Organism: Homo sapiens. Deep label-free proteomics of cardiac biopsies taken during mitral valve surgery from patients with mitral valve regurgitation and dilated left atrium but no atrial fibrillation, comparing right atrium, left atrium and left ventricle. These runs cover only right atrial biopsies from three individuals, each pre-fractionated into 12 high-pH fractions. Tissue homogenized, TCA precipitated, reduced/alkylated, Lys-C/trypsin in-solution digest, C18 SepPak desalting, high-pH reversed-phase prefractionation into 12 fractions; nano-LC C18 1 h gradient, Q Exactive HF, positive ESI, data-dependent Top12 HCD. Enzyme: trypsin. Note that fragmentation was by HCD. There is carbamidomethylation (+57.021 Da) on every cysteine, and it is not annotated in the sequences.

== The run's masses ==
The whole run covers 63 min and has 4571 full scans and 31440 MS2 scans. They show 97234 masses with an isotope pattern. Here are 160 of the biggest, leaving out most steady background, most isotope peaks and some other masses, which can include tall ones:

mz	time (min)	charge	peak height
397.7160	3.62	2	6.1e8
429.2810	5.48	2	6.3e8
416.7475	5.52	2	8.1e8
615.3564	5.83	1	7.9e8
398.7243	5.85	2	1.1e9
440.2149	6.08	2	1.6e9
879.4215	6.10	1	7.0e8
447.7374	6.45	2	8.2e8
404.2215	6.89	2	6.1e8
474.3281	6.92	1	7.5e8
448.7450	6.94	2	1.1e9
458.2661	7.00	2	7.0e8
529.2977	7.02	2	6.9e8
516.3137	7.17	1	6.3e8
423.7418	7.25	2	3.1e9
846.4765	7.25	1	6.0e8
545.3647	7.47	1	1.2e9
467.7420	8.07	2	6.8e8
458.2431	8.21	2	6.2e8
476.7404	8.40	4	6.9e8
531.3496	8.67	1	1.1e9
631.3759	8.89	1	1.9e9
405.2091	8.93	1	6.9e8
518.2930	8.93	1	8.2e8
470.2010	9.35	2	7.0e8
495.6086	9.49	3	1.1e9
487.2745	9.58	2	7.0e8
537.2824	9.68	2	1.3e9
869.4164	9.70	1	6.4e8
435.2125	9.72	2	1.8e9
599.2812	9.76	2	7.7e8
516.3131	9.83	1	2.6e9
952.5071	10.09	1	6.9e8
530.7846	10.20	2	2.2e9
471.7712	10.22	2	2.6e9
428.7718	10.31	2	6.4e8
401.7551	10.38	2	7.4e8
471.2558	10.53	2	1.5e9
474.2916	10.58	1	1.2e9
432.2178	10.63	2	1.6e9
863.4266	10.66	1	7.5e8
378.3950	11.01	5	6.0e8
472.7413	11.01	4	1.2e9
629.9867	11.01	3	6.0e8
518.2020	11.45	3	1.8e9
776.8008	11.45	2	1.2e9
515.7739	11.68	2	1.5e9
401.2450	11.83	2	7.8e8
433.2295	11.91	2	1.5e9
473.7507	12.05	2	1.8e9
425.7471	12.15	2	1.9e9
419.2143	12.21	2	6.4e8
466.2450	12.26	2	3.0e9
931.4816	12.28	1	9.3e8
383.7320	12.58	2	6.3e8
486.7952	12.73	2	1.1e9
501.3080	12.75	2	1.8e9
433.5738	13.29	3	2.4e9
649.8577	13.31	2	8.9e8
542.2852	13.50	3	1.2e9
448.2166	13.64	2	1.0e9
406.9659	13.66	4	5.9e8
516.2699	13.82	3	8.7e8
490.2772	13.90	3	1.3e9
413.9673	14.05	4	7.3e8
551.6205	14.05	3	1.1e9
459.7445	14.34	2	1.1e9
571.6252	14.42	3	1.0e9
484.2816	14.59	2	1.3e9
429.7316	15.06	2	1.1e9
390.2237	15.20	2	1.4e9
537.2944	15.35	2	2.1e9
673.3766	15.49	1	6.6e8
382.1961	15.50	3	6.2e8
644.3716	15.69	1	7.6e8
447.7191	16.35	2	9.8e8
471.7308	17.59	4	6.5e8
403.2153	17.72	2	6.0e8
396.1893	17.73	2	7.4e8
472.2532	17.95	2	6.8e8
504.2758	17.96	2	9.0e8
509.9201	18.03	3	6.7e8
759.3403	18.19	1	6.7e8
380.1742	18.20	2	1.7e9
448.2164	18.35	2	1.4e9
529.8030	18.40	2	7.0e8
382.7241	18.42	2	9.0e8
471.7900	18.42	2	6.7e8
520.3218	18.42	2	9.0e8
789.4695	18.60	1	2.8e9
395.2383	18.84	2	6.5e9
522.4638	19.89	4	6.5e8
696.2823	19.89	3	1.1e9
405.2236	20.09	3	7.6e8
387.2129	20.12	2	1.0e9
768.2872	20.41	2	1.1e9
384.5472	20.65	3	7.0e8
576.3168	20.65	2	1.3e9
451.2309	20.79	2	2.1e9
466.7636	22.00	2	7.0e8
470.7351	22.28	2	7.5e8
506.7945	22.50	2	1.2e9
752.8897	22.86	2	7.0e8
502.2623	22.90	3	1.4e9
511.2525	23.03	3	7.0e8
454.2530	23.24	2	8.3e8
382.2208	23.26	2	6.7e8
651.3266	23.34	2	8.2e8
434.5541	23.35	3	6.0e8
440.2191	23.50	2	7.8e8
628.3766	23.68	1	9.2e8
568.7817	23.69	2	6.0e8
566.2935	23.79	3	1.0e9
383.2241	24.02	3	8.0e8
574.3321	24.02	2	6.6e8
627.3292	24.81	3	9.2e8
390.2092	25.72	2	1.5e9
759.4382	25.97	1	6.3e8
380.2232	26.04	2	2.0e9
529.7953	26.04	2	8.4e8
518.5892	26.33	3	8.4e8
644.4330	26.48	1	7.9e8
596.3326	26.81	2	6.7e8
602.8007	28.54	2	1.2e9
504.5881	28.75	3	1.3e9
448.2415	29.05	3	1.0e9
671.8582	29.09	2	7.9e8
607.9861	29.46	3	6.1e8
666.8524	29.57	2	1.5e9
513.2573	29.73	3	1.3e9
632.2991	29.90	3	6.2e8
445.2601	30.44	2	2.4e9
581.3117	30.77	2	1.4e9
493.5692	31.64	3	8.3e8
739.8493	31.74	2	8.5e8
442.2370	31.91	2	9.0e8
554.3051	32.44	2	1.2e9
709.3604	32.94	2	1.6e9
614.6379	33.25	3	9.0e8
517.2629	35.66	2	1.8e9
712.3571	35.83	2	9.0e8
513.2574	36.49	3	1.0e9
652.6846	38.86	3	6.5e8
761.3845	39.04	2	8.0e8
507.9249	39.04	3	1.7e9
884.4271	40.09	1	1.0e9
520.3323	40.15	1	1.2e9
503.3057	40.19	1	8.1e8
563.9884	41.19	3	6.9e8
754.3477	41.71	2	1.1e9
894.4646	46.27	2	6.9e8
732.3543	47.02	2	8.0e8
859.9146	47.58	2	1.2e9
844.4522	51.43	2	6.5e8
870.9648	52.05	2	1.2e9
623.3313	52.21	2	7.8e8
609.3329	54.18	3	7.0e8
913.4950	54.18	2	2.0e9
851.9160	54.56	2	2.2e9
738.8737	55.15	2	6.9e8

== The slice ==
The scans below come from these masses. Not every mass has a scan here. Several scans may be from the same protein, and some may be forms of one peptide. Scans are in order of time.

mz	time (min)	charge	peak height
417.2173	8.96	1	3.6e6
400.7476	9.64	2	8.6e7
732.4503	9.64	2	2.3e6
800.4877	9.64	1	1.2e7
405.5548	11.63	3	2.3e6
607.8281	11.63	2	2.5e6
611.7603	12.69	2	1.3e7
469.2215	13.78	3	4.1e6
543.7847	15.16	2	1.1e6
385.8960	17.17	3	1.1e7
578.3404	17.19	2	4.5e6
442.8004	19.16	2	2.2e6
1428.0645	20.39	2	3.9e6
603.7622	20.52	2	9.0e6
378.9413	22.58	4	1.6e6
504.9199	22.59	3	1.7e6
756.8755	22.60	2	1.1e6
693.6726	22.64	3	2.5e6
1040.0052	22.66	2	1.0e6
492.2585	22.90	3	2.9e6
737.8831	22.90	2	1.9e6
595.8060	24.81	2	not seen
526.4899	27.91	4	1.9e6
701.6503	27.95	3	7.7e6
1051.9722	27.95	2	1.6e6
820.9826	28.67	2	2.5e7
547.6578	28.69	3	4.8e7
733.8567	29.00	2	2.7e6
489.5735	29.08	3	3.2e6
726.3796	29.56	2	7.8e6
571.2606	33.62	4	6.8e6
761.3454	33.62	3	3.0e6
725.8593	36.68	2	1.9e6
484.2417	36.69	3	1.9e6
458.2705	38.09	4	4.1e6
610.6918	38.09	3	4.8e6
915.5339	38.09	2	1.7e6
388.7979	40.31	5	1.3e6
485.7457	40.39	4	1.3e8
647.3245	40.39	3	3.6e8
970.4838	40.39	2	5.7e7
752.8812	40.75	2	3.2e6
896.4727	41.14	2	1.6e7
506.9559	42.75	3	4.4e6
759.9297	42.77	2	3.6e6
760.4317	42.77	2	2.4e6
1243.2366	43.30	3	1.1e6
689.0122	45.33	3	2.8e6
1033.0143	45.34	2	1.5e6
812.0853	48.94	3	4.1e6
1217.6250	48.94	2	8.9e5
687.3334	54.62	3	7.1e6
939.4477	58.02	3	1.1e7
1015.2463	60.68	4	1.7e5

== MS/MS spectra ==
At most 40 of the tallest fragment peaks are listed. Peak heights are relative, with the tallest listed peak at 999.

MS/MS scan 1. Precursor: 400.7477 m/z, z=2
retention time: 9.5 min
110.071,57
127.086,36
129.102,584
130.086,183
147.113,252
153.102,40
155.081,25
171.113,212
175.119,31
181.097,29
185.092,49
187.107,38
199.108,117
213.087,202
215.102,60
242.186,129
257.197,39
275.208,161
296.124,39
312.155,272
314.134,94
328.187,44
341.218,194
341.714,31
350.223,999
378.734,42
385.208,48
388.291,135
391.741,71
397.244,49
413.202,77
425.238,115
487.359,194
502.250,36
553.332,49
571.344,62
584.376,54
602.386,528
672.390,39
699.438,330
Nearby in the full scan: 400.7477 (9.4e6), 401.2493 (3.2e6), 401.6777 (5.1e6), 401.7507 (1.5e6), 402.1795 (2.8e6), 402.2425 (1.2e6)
Sequences that fit:
* TPDVLKK (prob. 99%)
Protein: Stress-induced-phosphoprotein 1 (STIP1, P31948)
Peak labels: y1 147.113, y2 275.208, y3 388.291, y4 487.359, y5 602.386, y6 699.438, y6^2 350.223, b2 199.108, b3 314.134, b4 413.202, y1-H2O 129.102, y1-NH3 130.086, y2-H2O 257.197, y5-H2O 584.376, y6-H2O^2 341.218, y6-NH3^2 341.714, b2-H2O 181.097, b3-H2O 296.124, a2 171.113, a4 385.208, p-H2O^2 391.741, int. PD-CO 185.092, int. DV-CO 187.107, int. PD 213.087, int. DV 215.102, int. LK 242.186, int. PDV 312.155, int. DVL 328.187, int. PDVL 425.238, int. PDVLK 553.332

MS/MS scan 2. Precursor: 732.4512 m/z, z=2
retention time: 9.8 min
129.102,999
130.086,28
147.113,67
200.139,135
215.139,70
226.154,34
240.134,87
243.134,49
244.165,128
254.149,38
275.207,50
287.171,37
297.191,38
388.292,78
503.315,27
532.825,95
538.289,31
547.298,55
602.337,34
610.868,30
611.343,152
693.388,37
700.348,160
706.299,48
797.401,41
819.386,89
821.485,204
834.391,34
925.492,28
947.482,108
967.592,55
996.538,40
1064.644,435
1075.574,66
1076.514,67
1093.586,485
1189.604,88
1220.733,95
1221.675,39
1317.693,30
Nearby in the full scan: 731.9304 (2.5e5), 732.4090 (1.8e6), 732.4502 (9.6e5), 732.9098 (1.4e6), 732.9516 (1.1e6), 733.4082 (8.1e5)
Sequences that fit:
* LSAKPPAKVEAKPK (prob. 90%)
Protein: Non-histone chromosomal protein HMG-14 (HMGN1, P05114)
Peak labels: y1 147.113, y2 244.165, y9 967.592, y10 1064.644, y10^2 532.825, b12 1220.733, b12^2 610.868, y1-H2O 129.102, y1-NH3 130.086, y2-H2O 226.154, b3-H2O 254.149, int. SAK 287.171, int. AKP 297.191

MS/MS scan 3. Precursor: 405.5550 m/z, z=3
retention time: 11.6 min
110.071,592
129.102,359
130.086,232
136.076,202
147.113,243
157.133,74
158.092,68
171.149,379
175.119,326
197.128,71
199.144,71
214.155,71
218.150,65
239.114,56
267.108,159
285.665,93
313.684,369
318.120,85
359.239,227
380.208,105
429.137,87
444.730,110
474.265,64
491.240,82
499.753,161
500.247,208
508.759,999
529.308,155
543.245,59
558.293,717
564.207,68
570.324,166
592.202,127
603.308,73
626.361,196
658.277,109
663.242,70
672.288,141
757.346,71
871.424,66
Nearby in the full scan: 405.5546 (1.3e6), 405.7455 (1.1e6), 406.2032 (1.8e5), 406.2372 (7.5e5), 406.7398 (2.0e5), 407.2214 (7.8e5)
Sequences that fit:
* VVQEREDALR (prob. 99%)
Protein: Large ribosomal subunit protein uL29m (MRPL47, Q9HD33)
Peak labels: y1 175.119, y3 359.239, y4 474.265, y5 603.308, y6^2 380.208, y7^2 444.730, y8^2 508.759, y9^2 558.293, b2 199.144, y1-NH3 158.092, y7-NH3 871.424, y8-H2O^2 499.753, y8-NH3^2 500.247, a2 171.149

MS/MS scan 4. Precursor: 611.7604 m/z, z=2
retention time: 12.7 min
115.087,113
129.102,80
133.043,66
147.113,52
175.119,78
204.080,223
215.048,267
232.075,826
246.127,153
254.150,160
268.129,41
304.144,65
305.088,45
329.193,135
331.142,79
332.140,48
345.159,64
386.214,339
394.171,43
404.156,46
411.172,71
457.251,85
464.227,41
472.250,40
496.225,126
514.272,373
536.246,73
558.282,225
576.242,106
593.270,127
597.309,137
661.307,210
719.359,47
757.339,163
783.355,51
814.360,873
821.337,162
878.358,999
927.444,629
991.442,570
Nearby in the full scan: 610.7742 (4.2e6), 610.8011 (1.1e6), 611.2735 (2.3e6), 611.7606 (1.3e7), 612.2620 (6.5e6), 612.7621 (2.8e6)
Sequences that fit:
* ACLGCM[+15.9949]GAGPGR (prob. 99%)
Protein: Protein disulfide isomerase CRELD1 (CRELD1, Q96HD1)
Peak labels: y1 175.119, y3 329.193, y4 386.214, y5 457.251, y6 514.272, y7 661.307, y8 821.337, y8^2 411.172, y9 878.358, y10 991.442, y10^2 496.225, y11^2 576.242, b2 232.075, b3 345.159, y7-CH4SO 597.309, y8-CH4SO 757.339, y9-CH4SO 814.360, y10-CH4SO 927.444, y10-CH4SO^2 464.227, a2 204.080, int. CLG 331.142, immonium C(cam) 133.043

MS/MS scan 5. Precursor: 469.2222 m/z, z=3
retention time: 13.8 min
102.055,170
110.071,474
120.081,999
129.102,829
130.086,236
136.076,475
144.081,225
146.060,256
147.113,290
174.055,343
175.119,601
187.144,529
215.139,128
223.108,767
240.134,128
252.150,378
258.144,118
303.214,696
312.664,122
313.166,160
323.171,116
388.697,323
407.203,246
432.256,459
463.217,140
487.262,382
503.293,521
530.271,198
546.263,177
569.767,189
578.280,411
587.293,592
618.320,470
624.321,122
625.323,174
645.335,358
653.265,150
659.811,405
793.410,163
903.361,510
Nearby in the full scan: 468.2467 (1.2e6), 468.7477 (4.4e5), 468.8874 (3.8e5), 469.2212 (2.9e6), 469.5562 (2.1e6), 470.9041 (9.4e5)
Sequences that fit:
* SYRYW[+31.9898]DAEKR (prob. 90%)
Protein: Aspartate aminotransferase, cytoplasmic (GOT1, P17174)
Peak labels: y1 175.119, y2 303.214, y3 432.256, y4 503.293, y4^2 252.150, y5 618.320, y8^2 578.280, y9^2 659.811, b3 407.203, b6 903.361, y8-NH3^2 569.767, a2 223.108, p-H2O^3 463.217, int. EK-H2O 240.134, int. EK 258.144, int. RYW[+31.9898]D 653.265, immonium E 102.055, immonium Y 136.076

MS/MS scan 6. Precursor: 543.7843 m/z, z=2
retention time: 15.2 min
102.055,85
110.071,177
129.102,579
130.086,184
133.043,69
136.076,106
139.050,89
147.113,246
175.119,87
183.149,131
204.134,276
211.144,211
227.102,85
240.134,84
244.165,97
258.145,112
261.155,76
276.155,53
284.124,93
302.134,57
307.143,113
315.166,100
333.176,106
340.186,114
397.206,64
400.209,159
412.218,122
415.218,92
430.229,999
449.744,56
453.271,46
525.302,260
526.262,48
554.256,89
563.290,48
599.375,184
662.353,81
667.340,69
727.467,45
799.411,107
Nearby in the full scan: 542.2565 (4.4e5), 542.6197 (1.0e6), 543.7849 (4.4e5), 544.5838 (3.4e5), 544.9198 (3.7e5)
Sequences that fit:
* STVHEILCK (prob. 99%)
Protein: Annexin A2 (ANXA2, P07355) (or a close relative)
Peak labels: y1 147.113, y2 307.143, y5 662.353, y6 799.411, y6^2 400.209, y7^2 449.744, b5 554.256, b6 667.340, y1-H2O 129.102, y1-NH3 130.086, a5 526.262, immonium E 102.055, immonium H 110.071, immonium C(cam) 133.043

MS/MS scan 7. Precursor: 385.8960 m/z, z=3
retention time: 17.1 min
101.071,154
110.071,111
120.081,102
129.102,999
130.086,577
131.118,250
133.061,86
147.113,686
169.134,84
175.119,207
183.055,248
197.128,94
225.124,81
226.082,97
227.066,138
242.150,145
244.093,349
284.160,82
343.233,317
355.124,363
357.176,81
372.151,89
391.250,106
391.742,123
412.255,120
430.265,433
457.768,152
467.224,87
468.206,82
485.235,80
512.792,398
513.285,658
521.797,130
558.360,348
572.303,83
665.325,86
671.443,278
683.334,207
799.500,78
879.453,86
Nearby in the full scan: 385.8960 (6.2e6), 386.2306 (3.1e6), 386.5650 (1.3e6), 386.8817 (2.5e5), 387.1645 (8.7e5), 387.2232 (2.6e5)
Sequences that fit:
* LQDQLKSPVK (prob. 99%)
Protein: ABC-type organic anion transporter ABCA8 (ABCA8, O94911)
Peak labels: y1 147.113, y3 343.233, y4 430.265, y5 558.360, y6 671.443, y7 799.500, y8^2 457.768, y9^2 521.797, b2 242.150, b3 357.176, b4 485.235, y1-H2O 129.102, y1-NH3 130.086, y4-H2O 412.255, y7-H2O^2 391.250, y7-NH3^2 391.742, y9-H2O^2 512.792, y9-NH3^2 513.285, b2-NH3 225.124, b4-H2O 467.224, b4-NH3 468.206, int. PV-CO 169.134, int. PV 197.128, int. QD 244.093, int. SPV 284.160, int. QDQ 372.151, immonium Q 101.071

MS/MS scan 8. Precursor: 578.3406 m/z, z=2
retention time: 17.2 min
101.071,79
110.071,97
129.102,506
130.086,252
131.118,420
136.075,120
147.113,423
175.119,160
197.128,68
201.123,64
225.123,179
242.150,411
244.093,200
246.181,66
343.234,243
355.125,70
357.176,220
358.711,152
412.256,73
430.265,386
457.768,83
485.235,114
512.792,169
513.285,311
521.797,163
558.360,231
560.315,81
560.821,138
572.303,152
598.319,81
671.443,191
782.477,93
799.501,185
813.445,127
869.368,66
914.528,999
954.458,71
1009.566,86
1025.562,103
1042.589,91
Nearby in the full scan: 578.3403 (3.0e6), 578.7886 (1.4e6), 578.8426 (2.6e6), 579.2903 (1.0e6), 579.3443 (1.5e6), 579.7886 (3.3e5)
Same neutral mass as scan 7, at another charge and at about the same time. Recurring here: scan 7's y1, y3, y4, y5, y6, y7, y8^2 and y9^2.
Sequences that fit:
* LQDQLKSPVK (prob. 99%)
Protein: ABC-type organic anion transporter ABCA8 (ABCA8, O94911)
Peak labels: y1 147.113, y2 246.181, y3 343.234, y4 430.265, y5 558.360, y6 671.443, y7 799.501, y8 914.528, y8^2 457.768, y9 1042.589, y9^2 521.797, b2 242.150, b3 357.176, b4 485.235, b5 598.319, b7 813.445, b9 1009.566, y1-H2O 129.102, y1-NH3 130.086, y4-H2O 412.256, y7-NH3 782.477, y9-NH3 1025.562, y9-H2O^2 512.792, y9-NH3^2 513.285, b2-NH3 225.123, int. PV 197.128, int. QD 244.093, immonium Q 101.071

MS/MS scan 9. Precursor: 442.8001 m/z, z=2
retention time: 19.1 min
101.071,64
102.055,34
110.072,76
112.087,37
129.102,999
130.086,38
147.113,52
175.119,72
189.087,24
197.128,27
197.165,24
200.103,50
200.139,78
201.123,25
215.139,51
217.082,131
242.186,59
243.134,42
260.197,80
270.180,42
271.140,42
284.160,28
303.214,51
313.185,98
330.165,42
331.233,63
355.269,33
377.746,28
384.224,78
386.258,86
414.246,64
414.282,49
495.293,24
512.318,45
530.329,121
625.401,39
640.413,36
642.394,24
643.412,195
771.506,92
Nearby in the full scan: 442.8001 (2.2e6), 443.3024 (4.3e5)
Sequences that fit:
* IKLAQAKL (prob. 99%)
Protein: Isocitrate dehydrogenase [NADP] cytoplasmic (IDH1, O75874)
Peak labels: y2 260.197, y3 331.233, y5 530.329, y6 643.412, y7 771.506, y7^2 386.258, b2 242.186, b3 355.269, b6 625.401, y7-NH3^2 377.746, int. AQA 271.140, int. LAQ 313.185, int. LAQA 384.224, immonium Q 101.071

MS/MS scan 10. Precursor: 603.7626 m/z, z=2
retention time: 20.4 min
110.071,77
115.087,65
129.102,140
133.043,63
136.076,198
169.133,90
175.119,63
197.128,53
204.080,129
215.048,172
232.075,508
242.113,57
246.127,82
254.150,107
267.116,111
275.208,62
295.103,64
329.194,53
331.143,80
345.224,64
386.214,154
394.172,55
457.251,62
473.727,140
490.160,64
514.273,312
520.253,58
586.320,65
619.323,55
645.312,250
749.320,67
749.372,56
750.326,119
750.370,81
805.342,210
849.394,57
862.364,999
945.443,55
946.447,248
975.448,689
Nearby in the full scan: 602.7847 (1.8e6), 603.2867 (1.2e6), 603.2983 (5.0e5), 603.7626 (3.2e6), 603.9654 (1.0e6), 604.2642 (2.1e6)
Relative to scan 4, this peptide measures about 16.00 Da lighter. The peaks in common include scan 4's b2, y1, y3, y4, y5 and y6. Moved by the same mass: scan 4's y7 to 645.312, y8 to 805.342, y9 to 862.364, y10 to 975.448.
Sequences that fit:
* ACLGCMGAGPGR (prob. 99%)
Protein: Protein disulfide isomerase CRELD1 (CRELD1, Q96HD1)
Peak labels: y1 175.119, y3 329.194, y4 386.214, y5 457.251, y6 514.273, y7 645.312, y8 805.342, y9 862.364, y10 975.448, b2 232.075, a2 204.080, int. CLG 331.143, immonium C(cam) 133.043

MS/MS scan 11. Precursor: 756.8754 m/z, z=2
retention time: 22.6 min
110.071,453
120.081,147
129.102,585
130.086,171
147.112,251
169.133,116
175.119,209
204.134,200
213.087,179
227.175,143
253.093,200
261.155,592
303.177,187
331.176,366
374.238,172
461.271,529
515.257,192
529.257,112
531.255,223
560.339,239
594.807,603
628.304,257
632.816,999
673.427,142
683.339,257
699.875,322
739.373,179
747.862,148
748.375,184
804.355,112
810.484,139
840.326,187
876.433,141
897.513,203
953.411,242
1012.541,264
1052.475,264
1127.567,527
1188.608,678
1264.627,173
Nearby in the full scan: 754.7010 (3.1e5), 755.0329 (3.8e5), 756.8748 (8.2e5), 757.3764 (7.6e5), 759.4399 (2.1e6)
Sequences that fit:
* FTHDDSHLVSLGGK (prob. 99%)
Protein: Echinoderm microtubule-associated protein-like 3 (EML3, Q32P44)
Peak labels: y1 147.112, y2 204.134, y3 261.155, y4 374.238, y5 461.271, y6 560.339, y7 673.427, y8 810.484, y9 897.513, y10 1012.541, y11 1127.567, y12 1264.627, y12^2 632.816, y13^2 683.339, b7 840.326, b8 953.411, b9 1052.475, y1-H2O 129.102, y1-NH3 130.086, p-H2O^2 747.862, int. HD 253.093, immonium H 110.071, immonium F 120.081

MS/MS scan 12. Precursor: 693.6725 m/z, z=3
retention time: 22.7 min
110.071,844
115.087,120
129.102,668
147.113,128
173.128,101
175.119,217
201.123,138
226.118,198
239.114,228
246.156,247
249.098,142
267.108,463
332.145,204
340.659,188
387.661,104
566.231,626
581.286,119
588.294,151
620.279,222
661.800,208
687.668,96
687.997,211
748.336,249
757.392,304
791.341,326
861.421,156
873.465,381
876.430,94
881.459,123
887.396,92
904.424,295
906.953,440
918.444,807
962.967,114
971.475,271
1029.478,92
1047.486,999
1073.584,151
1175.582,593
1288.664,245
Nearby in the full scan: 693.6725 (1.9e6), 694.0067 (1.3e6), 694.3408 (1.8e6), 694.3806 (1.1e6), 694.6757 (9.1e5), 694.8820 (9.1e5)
Sequences that fit:
* HEANNPQLKEGLQNMEAR (prob. 99%)
Protein: Stress-induced-phosphoprotein 1 (STIP1, P31948)
Peak labels: y1 175.119, y2 246.156, y5 620.279, y6 748.336, y7 861.421, y8 918.444, y9 1047.486, y10 1175.582, y10^2 588.294, y11 1288.664, y13^2 757.392, y16^2 906.953, y17^2 971.475, b2 267.108, b5 566.231, b6^2 332.145, b7 791.341, b8 904.424, b10^2 581.286, y9-H2O 1029.478, y17-NH3^2 962.967, b2-H2O 249.098, b7-NH3^2 387.661, b8-NH3 887.396, a2 239.114, a8 876.430, p-H2O^3 687.668, p-NH3^3 687.997, int. PQ 226.118, immonium H 110.071

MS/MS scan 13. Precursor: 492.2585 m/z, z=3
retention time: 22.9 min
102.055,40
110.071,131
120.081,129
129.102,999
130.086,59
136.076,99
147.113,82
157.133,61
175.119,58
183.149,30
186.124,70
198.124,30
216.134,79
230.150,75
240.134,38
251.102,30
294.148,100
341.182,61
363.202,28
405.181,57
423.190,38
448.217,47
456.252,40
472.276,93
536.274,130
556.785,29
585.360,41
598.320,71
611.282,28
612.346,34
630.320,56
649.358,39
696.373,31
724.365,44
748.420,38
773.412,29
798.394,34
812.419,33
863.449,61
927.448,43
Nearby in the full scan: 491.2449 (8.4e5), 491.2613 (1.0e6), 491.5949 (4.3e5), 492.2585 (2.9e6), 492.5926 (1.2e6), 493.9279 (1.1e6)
Sequences that fit:
* SKFGKDYLLEM[+15.9949]K (prob. 99%)
Protein: ABC-type organic anion transporter ABCA8 (ABCA8, O94911) (or a close relative)
Peak labels: y1 147.113, y2 294.148, y3 423.190, y4 536.274, y5 649.358, y6 812.419, y7 927.448, y9^2 556.785, y10^2 630.320, b2 216.134, b3 363.202, y1-H2O 129.102, y1-NH3 130.086, y2-CH4SO 230.150, y3-H2O 405.181, y4-CH4SO 472.276, y5-CH4SO 585.360, y6-CH4SO 748.420, y7-CH4SO 863.449, y10-CH4SO^2 598.320, b2-H2O 198.124, int. FGKD 448.217, immonium E 102.055, immonium F 120.081, immonium Y 136.076

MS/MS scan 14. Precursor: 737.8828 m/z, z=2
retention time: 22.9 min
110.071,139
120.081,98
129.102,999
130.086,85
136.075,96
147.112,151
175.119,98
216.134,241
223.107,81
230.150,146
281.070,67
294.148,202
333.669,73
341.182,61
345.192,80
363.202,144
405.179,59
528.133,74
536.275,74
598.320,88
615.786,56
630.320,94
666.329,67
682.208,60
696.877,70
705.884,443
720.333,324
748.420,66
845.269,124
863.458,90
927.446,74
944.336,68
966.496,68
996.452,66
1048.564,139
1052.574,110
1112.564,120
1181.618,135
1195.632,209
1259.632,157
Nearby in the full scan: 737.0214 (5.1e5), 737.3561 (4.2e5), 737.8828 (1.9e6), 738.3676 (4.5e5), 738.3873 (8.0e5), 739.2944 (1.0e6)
The same neutral mass as scan 13, at another charge and at about the same time. Shared peaks include that scan's b2, b3, y1, y2, y4, y7 and y10^2.
Sequences that fit:
* SKFGKDYLLEM[+15.9949]K (prob. 99%)
Protein: ABC-type organic anion transporter ABCA8 (ABCA8, O94911) (or a close relative)
Peak labels: y1 147.112, y2 294.148, y4 536.275, y7 927.446, y9 1112.564, y10 1259.632, y10^2 630.320, b2 216.134, b3 363.202, b9 1052.574, b10 1181.618, y1-H2O 129.102, y1-NH3 130.086, y2-CH4SO 230.150, y3-H2O 405.179, y6-CH4SO 748.420, y9-CH4SO 1048.564, y10-CH4SO 1195.632, y10-CH4SO^2 598.320, b3-H2O 345.192, p-CH4SO^2 705.884, immonium F 120.081, immonium Y 136.075

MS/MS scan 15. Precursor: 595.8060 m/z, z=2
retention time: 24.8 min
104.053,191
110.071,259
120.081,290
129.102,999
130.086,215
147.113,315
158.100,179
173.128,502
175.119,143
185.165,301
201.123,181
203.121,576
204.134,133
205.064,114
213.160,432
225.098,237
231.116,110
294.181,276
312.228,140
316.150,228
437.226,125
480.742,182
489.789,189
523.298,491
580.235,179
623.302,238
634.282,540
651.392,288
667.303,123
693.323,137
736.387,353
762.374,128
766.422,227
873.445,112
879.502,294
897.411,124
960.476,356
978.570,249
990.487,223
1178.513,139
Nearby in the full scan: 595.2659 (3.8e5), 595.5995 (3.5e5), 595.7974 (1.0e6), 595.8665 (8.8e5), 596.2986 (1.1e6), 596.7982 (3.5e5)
Sequences that fit:
* TVDLKPDW[+31.9898]GK (prob. 85%)
Protein: Stress-induced-phosphoprotein 1 (STIP1, P31948)
Peak labels: y1 147.113, y2 204.134, y5 634.282, y6 762.374, y8 990.487, b2 201.123, b3 316.150, y1-H2O 129.102, y1-NH3 130.086, a2 173.128

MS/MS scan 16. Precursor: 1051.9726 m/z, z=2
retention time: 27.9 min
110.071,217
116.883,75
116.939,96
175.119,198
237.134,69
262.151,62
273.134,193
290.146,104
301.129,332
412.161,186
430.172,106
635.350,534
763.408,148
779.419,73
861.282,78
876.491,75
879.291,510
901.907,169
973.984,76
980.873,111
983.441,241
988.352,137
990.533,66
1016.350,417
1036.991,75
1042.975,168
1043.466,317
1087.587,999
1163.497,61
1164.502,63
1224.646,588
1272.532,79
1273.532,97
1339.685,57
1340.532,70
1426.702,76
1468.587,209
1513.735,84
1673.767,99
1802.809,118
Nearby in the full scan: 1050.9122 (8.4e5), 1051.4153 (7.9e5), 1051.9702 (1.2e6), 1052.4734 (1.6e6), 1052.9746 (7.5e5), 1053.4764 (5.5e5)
Sequences that fit:
* HYECSSDHPNLQPYLSR (prob. 99%)
Protein: Gamma-crystallin D (CRYGD, P07320)
Peak labels: y1 175.119, y2 262.151, y5 635.350, y6 763.408, y7 876.491, y8 990.533, y9 1087.587, y10 1224.646, y11 1339.685, y12 1426.702, y13 1513.735, y14 1673.767, y15 1802.809, y15^2 901.907, y16^2 983.441, b2 301.129, b3 430.172, b7 879.291, b8 1016.350, b11 1340.532, b12 1468.587, b3-H2O 412.161, b7-H2O 861.282, a2 273.134, a8 988.352, immonium H 110.071

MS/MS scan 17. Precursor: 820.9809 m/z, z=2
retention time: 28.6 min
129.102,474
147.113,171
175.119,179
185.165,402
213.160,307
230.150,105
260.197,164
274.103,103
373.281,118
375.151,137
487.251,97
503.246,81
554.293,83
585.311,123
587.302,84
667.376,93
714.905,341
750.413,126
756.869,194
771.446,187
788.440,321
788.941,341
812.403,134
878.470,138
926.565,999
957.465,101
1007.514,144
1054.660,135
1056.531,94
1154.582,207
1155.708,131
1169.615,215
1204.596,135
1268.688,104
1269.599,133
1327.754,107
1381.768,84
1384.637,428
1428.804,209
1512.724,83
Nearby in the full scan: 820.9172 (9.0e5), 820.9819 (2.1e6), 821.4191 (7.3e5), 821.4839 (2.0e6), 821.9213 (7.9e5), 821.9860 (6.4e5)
Sequences that fit:
* VITGDTKPTAGQVLLK (prob. 99%)
Protein: ABC-type organic anion transporter ABCA8 (ABCA8, O94911)
Peak labels: y1 147.113, y2 260.197, y3 373.281, y9 926.565, y10 1054.660, y11 1155.708, y13 1327.754, y14 1428.804, y14^2 714.905, y15^2 771.446, b2 213.160, b6 587.302, b12 1169.615, b12^2 585.311, b13 1268.688, b14 1381.768, y1-H2O 129.102, a2 185.165, int. TK 230.150, int. TGD 274.103, int. TGDT 375.151, int. PTAGQV 554.293

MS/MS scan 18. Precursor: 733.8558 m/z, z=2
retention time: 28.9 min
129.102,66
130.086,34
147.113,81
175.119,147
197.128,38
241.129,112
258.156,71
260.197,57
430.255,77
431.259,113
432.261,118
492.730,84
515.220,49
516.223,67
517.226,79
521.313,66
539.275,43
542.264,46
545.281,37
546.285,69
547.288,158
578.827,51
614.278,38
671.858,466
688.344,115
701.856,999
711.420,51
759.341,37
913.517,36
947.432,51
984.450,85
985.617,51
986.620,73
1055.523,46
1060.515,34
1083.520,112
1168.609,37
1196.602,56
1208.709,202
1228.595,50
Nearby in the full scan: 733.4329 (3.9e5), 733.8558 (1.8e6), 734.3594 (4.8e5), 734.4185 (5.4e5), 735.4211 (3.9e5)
Sequences that fit:
* M[+15.9949]LELFEQNRDR (prob. 90%)
Protein: Thymidine kinase 2, mitochondrial (TK2, O00142)
Peak labels: y1 175.119, y5 688.344, y8^2 539.275, y7-NH3 947.432, y8-NH3 1060.515, b2-CH4SO 197.128, b10-CH4SO 1228.595, p-CH4SO^2 701.856

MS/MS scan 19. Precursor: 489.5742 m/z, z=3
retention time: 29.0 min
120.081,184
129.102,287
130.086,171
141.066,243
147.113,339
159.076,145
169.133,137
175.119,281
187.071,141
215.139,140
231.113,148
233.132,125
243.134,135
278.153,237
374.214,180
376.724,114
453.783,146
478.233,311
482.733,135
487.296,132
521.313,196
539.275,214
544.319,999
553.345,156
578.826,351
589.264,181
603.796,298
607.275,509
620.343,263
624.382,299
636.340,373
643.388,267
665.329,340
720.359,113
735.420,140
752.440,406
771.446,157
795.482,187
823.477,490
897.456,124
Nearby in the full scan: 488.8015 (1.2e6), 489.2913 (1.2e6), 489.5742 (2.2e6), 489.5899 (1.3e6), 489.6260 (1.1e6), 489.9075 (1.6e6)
Sequences that fit:
* M[+15.9949]LELFEQNRDR (prob. 90%)
Protein: Thymidine kinase 2, mitochondrial (TK2, O00142)
Peak labels: y1 175.119, y7^2 482.733, y8^2 539.275, y9^2 603.796, a2 233.132, immonium F 120.081

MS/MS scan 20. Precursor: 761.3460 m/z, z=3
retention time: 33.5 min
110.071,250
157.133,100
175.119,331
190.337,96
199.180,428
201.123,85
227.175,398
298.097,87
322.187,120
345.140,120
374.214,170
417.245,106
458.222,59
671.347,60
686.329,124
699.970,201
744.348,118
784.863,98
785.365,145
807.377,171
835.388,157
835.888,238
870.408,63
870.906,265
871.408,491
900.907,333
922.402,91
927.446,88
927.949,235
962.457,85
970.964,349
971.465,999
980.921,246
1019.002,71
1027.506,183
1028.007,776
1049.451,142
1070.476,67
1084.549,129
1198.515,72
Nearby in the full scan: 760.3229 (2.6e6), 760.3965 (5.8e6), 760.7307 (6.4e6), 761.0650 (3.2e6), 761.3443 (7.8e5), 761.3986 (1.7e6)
Sequences that fit:
* AIHCPRPHDFEN[+0.9840]GEYWPR (prob. 90%)
Protein: Complement factor B (CFB, P00751)
Peak labels: y1 175.119, y6 807.377, y7 922.402, y9 1198.515, y14^2 900.907, y15^2 980.921, y16^2 1049.451, y16^3 699.970, b3 322.187, a2 157.133, immonium H 110.071

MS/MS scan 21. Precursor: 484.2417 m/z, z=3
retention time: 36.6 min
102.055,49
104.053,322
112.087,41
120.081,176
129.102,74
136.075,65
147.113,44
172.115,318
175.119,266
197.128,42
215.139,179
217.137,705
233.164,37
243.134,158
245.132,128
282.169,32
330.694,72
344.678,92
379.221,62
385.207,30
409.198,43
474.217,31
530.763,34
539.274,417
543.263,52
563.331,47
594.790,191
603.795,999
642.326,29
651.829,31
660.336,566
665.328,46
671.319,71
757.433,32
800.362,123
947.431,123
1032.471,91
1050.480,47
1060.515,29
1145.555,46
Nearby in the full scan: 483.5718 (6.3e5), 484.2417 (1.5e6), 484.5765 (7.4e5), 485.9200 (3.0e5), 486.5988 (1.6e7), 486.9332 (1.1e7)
Against scan 19, this peptide measures about 16.00 Da lighter. Shared peaks include scan 19's y1, y8^2 and y9^2.
Sequences that fit:
* MLELFEQNRDR (prob. 99%)
Protein: Thymidine kinase 2, mitochondrial (TK2, O00142)
Peak labels: y1 175.119, y5^2 344.678, y6^2 409.198, y8^2 539.274, y9^2 603.795, y10^2 660.336, b2 245.132, y4-NH3 543.263, y5-NH3 671.319, y6-NH3 800.362, y7-NH3 947.431, y7-NH3^2 474.217, y8-NH3 1060.515, y8-NH3^2 530.763, y9-H2O^2 594.790, y10-NH3^2 651.829, a2 217.137, int. LE-CO 215.139, int. LE 243.134, immonium E 102.055, immonium M 104.053, immonium R-NH3 112.087, immonium F 120.081

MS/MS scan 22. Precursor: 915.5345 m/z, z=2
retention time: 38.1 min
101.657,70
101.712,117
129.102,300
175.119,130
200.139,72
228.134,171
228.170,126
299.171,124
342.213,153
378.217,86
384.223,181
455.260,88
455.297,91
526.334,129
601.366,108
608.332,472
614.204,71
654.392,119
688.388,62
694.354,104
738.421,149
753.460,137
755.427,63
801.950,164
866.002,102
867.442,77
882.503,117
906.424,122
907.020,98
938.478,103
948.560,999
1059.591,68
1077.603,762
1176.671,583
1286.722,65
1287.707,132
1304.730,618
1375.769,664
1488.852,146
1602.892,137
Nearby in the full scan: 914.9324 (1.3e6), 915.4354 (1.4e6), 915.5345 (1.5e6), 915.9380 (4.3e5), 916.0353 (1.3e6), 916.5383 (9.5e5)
Sequences that fit:
* VKNLAQVEPLHAEILR (prob. 99%)
Protein: ABC-type organic anion transporter ABCA8 (ABCA8, O94911)
Peak labels: y1 175.119, y5 601.366, y6 738.421, y8 948.560, y9 1077.603, y10 1176.671, y11 1304.730, y12 1375.769, y12^2 688.388, y13 1488.852, y14 1602.892, y14^2 801.950, y15^2 866.002, b2 228.170, b3 342.213, b4 455.297, b5 526.334, b6 654.392, b7 753.460, b8 882.503, y9-H2O 1059.591, y11-H2O 1286.722, y11-NH3 1287.707, p-NH3^2 907.020, int. NL-CO 200.139, int. NL 228.134, int. NLA 299.171

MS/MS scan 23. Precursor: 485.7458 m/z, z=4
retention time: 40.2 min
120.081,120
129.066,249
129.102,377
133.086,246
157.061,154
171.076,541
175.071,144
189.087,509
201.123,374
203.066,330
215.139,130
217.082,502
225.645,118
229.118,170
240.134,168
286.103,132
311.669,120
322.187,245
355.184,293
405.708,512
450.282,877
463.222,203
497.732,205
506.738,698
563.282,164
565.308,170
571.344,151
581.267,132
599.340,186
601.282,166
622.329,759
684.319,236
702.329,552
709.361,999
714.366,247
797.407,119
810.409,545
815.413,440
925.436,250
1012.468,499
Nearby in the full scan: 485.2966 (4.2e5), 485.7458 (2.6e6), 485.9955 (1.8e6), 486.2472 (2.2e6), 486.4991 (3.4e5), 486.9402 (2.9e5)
Sequences that fit:
* TDLEKDIISDTSGDFRK (prob. 99%)
Protein: Annexin A2 (ANXA2, P07355) (or a close relative)
Peak labels: y3 450.282, y3^2 225.645, y4 565.308, y5 622.329, y5^2 311.669, y6 709.361, y6^2 355.184, y7 810.409, y7^2 405.708, y8 925.436, y8^2 463.222, y9 1012.468, y9^2 506.738, y10^2 563.282, b2 217.082, b6 702.329, b7 815.413, y1-H2O 129.102, y9-H2O^2 497.732, b6-H2O 684.319, b7-H2O 797.407, a2 189.087, int. SD-CO 175.071, int. IS 201.123, int. SD 203.066, int. DL 229.118, immonium F 120.081

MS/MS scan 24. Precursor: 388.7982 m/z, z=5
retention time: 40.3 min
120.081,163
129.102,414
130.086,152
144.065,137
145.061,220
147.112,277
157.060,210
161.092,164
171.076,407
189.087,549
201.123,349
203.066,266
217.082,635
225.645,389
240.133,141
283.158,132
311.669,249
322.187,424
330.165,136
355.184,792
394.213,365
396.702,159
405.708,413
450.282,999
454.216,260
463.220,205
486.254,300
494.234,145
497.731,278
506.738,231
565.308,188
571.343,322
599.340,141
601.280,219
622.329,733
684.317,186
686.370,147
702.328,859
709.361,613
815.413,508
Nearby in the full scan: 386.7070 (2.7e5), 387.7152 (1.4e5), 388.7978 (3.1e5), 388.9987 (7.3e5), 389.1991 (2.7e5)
The same neutral mass as scan 23, at another charge and at about the same time. Shared peaks include that scan's y4, y5, y5^2, y6, y6^2, y7^2, y8^2 and y9^2.
Sequences that fit:
* TDLEKDIISDTSGDFRK (prob. 99%)
Protein: Annexin A2 (ANXA2, P07355) (or a close relative)
Peak labels: y1 147.112, y3 450.282, y3^2 225.645, y4 565.308, y4^2 283.158, y5 622.329, y5^2 311.669, y6 709.361, y6^2 355.184, y7^2 405.708, y8^2 463.220, y9^2 506.738, b2 217.082, b3 330.165, b6 702.328, b7 815.413, y1-H2O 129.102, y1-NH3 130.086, y7-H2O^2 396.702, y8-H2O^2 454.216, y9-H2O^2 497.731, b6-H2O 684.317, a2 189.087, int. SG 145.061, int. IS 201.123, int. SD 203.066, int. DLEK 486.254, immonium F 120.081

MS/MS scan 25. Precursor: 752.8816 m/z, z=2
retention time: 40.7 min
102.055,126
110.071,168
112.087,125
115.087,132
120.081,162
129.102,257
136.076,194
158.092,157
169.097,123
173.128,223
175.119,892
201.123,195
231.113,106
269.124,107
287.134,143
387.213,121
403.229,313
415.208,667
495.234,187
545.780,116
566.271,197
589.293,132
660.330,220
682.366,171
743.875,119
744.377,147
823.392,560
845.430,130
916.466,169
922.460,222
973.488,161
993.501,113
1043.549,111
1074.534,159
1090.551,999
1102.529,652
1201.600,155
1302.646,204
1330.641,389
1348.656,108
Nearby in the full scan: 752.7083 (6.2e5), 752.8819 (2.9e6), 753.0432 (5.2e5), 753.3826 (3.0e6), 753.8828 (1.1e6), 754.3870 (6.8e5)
Sequences that fit:
* [-17.0265]-QFRPAVYAGEVER (prob. 99%)
Protein: Uridine diphosphate glucose pyrophosphatase NUDT14 (NUDT14, O95848)
Peak labels: y1 175.119, y3 403.229, y5 589.293, y6 660.330, y7 823.392, y8 922.460, y9 993.501, y10 1090.551, y10^2 545.780, b3 415.208, b6 682.366, b7 845.430, b8 916.466, b9 973.488, b10 1102.529, b11 1201.600, b12 1330.641, y1-NH3 158.092, y2-NH3 287.134, b4-NH3 495.234, b5-NH3 566.271, a2 231.113, a3 387.213, a10 1074.534, a12 1302.646, p-H2O^2 743.875, int. PA 169.097, immonium E 102.055, immonium R-NH3 112.087, immonium F 120.081, immonium Y 136.076, p-H2O^2 iso1 744.377

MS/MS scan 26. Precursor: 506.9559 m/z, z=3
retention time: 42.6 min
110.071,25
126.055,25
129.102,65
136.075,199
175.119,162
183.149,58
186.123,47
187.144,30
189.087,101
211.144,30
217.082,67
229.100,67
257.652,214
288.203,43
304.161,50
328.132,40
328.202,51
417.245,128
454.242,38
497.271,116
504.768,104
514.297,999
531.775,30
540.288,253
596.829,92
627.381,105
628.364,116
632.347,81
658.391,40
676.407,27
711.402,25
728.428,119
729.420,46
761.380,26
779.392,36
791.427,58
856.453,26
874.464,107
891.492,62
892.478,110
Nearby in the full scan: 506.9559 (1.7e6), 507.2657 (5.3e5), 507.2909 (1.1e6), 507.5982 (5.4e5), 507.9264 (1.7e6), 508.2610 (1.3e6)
Sequences that fit:
* SEGKLIYTLPLER (prob. 99%)
Protein: ABC-type organic anion transporter ABCA8 (ABCA8, O94911)
Peak labels: y1 175.119, y2 304.161, y3 417.245, y4 514.297, y4^2 257.652, y5 627.381, y6 728.428, y7 891.492, b2 217.082, b6 628.364, b7 791.427, b8 892.478, y6-NH3 711.402, b5-H2O 497.271, b8-H2O 874.464, a2 189.087, int. LP-CO 183.149, int. GK 186.123, int. LP 211.144, immonium Y 136.075

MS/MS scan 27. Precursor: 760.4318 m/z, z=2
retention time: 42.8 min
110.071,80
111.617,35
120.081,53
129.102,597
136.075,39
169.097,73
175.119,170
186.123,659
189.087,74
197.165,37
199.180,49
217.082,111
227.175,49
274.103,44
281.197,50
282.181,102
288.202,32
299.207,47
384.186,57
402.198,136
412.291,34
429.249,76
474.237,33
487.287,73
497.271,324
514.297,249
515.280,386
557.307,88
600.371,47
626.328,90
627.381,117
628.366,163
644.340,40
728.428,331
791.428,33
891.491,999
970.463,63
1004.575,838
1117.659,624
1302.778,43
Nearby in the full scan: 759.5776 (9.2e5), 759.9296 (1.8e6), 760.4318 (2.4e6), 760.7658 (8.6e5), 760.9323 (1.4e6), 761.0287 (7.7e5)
Sequences that fit:
* SEGKLIYTLPLER as its M+1 isotope (prob. 99%)
Protein: ABC-type organic anion transporter ABCA8 (ABCA8, O94911)
Peak labels: y1 175.119, y4 514.297, y5 627.381, y6 728.428, y7 891.491, y8 1004.575, y9 1117.659, y11 1302.778, b2 217.082, b3 274.103, b4 402.198, b5 515.280, b6 628.366, b7 791.428, b4-H2O 384.186, b5-H2O 497.271, a2 189.087, a5 487.287, a6 600.371, int. GK 186.123, int. LI-CO 199.180, int. LI 227.175, int. GKL 299.207, int. GKLI 412.291, immonium Y 136.075

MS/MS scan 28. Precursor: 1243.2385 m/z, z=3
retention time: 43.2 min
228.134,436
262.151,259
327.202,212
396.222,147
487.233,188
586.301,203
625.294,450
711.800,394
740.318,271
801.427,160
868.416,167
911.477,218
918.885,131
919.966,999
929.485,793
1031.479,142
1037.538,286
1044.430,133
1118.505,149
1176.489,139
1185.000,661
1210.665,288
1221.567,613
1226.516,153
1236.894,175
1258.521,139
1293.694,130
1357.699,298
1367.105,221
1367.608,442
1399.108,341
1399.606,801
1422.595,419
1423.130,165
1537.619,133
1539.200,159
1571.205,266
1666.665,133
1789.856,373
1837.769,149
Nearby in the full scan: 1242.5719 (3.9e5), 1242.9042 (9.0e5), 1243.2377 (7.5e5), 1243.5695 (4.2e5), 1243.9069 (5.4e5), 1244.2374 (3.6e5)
Sequences that fit:
* LNVCVSKQPAIM[+15.9949]PGQSYGLEDGSCSYKDFSESR as its M+2 isotope (prob. 99%)
Protein: Heterogeneous nuclear ribonucleoprotein L (HNRNPL, P14866)
Peak labels: y2 262.151, y5 625.294, y6 740.318, y7 868.416, y8 1031.479, y9 1118.505, y12 1422.595, y12^2 711.800, y13 1537.619, y14 1666.665, y16^2 918.885, y21^2 1185.000, y22^2 1258.521, y25^2 1399.108, b2 228.134, b3 327.202, b4 487.233, b5 586.301, b7 801.427, b8 929.485, b11 1210.665, b12 1357.699, y21-NH3^2 1176.489, y22-CH4SO^2 1226.516, y25-CH4SO^2 1367.105, b8-H2O 911.477, b12-CH4SO 1293.694, p-NH3^3 1236.894, y25-CH4SO^2 iso1 1367.608, y25^2 iso1 1399.606

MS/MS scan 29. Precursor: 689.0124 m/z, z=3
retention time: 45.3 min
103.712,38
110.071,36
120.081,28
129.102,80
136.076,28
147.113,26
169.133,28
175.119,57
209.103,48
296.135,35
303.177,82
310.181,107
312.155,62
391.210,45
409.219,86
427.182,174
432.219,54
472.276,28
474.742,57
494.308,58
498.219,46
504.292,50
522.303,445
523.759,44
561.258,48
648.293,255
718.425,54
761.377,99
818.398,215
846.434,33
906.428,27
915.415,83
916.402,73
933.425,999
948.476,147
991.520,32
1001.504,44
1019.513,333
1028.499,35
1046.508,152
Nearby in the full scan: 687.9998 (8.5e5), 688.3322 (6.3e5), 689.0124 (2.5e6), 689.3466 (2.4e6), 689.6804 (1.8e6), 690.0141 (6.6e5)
Sequences that fit:
* AHSLLPVDDAIN[+0.9840]GLSEEQR (prob. 99%)
Protein: Isovaleryl-CoA dehydrogenase, mitochondrial (IVD, P26440)
Peak labels: y1 175.119, y2 303.177, y3 432.219, y4 561.258, y5 648.293, y6 761.377, y7 818.398, y8 933.425, y9 1046.508, y9^2 523.759, b2 209.103, b3 296.135, b4 409.219, b5 522.303, b6^2 310.181, b7 718.425, b9 948.476, b9^2 474.742, b10 1019.513, y8-H2O 915.415, y8-NH3 916.402, y9-H2O 1028.499, b4-H2O 391.210, b5-H2O 504.292, b10-H2O 1001.504, a5 494.308, a10 991.520, int. PVD 312.155, int. PVDD 427.182, int. PVDDA 498.219, immonium H 110.071

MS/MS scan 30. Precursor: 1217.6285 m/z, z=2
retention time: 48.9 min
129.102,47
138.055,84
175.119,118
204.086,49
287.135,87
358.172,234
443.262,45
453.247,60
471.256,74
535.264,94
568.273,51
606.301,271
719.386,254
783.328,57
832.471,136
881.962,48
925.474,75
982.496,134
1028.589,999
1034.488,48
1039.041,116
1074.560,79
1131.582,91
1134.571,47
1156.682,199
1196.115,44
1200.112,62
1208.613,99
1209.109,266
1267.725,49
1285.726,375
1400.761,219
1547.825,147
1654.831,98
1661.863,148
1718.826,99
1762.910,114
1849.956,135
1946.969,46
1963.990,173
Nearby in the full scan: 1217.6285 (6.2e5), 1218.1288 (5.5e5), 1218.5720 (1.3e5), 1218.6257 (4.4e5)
Sequences that fit:
* TANALNSTNFDEKPVIIASCLR (prob. 99%)
Protein: ABC-type organic anion transporter ABCA8 (ABCA8, O94911)
Peak labels: y1 175.119, y4 535.264, y5 606.301, y6 719.386, y7 832.471, y9 1028.589, y10 1156.682, y11 1285.726, y12 1400.761, y13 1547.825, y14 1661.863, y15 1762.910, y15^2 881.962, y16 1849.956, y16^2 925.474, y17 1963.990, y17^2 982.496, y18^2 1039.041, y19^2 1074.560, y20^2 1131.582, b3 287.135, b4 358.172, b5 471.256, b10 1034.488, y11-H2O 1267.725, y17-NH3 1946.969, b5-H2O 453.247, b6-NH3 568.273, a5 443.262, p-H2O^2 1208.613, p-NH3^2 1209.109

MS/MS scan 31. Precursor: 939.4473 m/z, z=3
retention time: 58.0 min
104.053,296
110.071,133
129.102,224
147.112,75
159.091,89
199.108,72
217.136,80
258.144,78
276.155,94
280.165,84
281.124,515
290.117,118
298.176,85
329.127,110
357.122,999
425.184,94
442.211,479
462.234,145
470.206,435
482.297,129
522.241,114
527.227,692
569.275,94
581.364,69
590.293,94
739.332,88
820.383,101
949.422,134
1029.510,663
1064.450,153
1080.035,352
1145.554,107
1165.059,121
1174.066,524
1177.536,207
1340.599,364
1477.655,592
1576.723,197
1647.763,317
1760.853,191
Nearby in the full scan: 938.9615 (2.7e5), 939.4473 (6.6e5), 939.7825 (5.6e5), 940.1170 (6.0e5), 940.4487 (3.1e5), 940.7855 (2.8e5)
Sequences that fit: no confident match

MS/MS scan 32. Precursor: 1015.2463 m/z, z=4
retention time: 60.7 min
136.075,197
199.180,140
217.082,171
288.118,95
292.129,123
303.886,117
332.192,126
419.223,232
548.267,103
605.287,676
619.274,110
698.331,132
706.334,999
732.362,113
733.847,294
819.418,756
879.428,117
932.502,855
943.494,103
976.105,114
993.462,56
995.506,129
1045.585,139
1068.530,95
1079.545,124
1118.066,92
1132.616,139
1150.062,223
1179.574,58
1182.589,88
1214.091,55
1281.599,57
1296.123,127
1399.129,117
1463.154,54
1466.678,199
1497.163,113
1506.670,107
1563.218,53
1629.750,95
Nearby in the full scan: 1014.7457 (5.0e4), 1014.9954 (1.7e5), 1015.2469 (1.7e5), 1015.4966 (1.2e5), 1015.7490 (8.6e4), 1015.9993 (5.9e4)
Sequences that fit: none found

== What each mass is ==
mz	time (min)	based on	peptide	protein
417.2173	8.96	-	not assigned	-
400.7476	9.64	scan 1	TPDVLKK	STIP1
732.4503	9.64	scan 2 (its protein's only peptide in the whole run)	LSAKPPAKVEAKPK	HMGN1 (rests on one peptide)
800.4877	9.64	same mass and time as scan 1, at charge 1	TPDVLKK	STIP1
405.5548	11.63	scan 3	VVQEREDALR	MRPL47
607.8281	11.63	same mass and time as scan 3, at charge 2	VVQEREDALR	MRPL47
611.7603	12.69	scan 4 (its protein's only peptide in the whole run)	ACLGCM[+15.9949]GAGPGR	CRELD1 (rests on one peptide)
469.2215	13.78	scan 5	SYRYW[+31.9898]DAEKR	GOT1
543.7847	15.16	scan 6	STVHEILCK	ANXA2 (or a close relative)
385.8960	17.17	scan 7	LQDQLKSPVK	ABCA8
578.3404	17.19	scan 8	LQDQLKSPVK	ABCA8
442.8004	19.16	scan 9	IKLAQAKL	IDH1
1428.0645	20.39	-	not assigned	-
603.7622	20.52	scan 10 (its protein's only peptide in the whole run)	ACLGCMGAGPGR	CRELD1 (rests on one peptide)
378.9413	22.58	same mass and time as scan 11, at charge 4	FTHDDSHLVSLGGK	EML3
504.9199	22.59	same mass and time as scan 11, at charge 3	FTHDDSHLVSLGGK	EML3
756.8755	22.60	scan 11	FTHDDSHLVSLGGK	EML3
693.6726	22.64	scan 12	HEANNPQLKEGLQNMEAR	STIP1
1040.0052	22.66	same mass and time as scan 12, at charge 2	HEANNPQLKEGLQNMEAR	STIP1
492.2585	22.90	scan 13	SKFGKDYLLEM[+15.9949]K	ABCA8 (or a close relative)
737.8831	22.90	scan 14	SKFGKDYLLEM[+15.9949]K	ABCA8 (or a close relative)
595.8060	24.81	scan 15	TVDLKPDW[+31.9898]GK	STIP1
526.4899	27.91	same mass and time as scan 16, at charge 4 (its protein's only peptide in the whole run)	HYECSSDHPNLQPYLSR	CRYGD (rests on one peptide)
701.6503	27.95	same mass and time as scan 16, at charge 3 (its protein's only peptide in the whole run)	HYECSSDHPNLQPYLSR	CRYGD (rests on one peptide)
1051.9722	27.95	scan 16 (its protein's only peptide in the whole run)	HYECSSDHPNLQPYLSR	CRYGD (rests on one peptide)
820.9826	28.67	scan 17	VITGDTKPTAGQVLLK	ABCA8
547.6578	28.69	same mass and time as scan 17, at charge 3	VITGDTKPTAGQVLLK	ABCA8
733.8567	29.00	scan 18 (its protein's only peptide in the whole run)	M[+15.9949]LELFEQNRDR	TK2 (rests on one peptide)
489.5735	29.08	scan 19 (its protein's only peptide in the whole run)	M[+15.9949]LELFEQNRDR	TK2 (rests on one peptide)
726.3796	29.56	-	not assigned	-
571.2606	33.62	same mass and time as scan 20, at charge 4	AIHCPRPHDFEN[+0.9840]GEYWPR	CFB
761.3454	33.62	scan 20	AIHCPRPHDFEN[+0.9840]GEYWPR	CFB
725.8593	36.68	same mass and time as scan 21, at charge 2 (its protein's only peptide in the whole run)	MLELFEQNRDR	TK2 (rests on one peptide)
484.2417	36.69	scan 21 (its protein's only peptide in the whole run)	MLELFEQNRDR	TK2 (rests on one peptide)
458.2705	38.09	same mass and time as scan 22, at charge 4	VKNLAQVEPLHAEILR	ABCA8
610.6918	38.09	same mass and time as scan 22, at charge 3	VKNLAQVEPLHAEILR	ABCA8
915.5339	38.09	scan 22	VKNLAQVEPLHAEILR	ABCA8
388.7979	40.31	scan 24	TDLEKDIISDTSGDFRK	ANXA2 (or a close relative)
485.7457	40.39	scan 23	TDLEKDIISDTSGDFRK	ANXA2 (or a close relative)
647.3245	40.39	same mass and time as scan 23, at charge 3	TDLEKDIISDTSGDFRK	ANXA2 (or a close relative)
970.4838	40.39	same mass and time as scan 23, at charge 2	TDLEKDIISDTSGDFRK	ANXA2 (or a close relative)
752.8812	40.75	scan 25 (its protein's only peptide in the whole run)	[-17.0265]-QFRPAVYAGEVER	NUDT14 (rests on one peptide)
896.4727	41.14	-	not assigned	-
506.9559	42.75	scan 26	SEGKLIYTLPLER	ABCA8
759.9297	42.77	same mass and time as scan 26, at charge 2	SEGKLIYTLPLER	ABCA8
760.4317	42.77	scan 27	SEGKLIYTLPLER as its M+1 isotope	ABCA8
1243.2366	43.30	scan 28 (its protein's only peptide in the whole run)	LNVCVSKQPAIM[+15.9949]PGQSYGLEDGSCSYKDFSESR as its M+2 isotope	HNRNPL (rests on one peptide)
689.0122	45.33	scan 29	AHSLLPVDDAIN[+0.9840]GLSEEQR	IVD
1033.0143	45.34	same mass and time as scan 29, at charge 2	AHSLLPVDDAIN[+0.9840]GLSEEQR	IVD
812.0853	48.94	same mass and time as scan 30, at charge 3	TANALNSTNFDEKPVIIASCLR	ABCA8
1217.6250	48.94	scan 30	TANALNSTNFDEKPVIIASCLR	ABCA8
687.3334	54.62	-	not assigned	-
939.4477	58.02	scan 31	not assigned	-
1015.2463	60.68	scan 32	not assigned	-

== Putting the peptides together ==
- Scans 1, 12 and 15: 3 peptides of Stress-induced-phosphoprotein 1 (STIP1, P31948). These scans cover residues 64-73, 101-118 and 332-338 of its 543 residues.
- Scans 6, 23 and 24: 2 peptides of Annexin A2 (ANXA2, P07355). These scans cover residues 2-10 and 153-169 of its 339 residues. Each could also come from a close relative.
- Scans 7, 8, 13, 14, 17, 22, 26, 27 and 30: 6 peptides of ABC-type organic anion transporter ABCA8 (ABCA8, O94911). These scans cover residues 742-754, 1265-1286, 1335-1350, 1407-1416 and 1507-1534 of its 1621 residues. 1 of the peptides could also come from a close relative.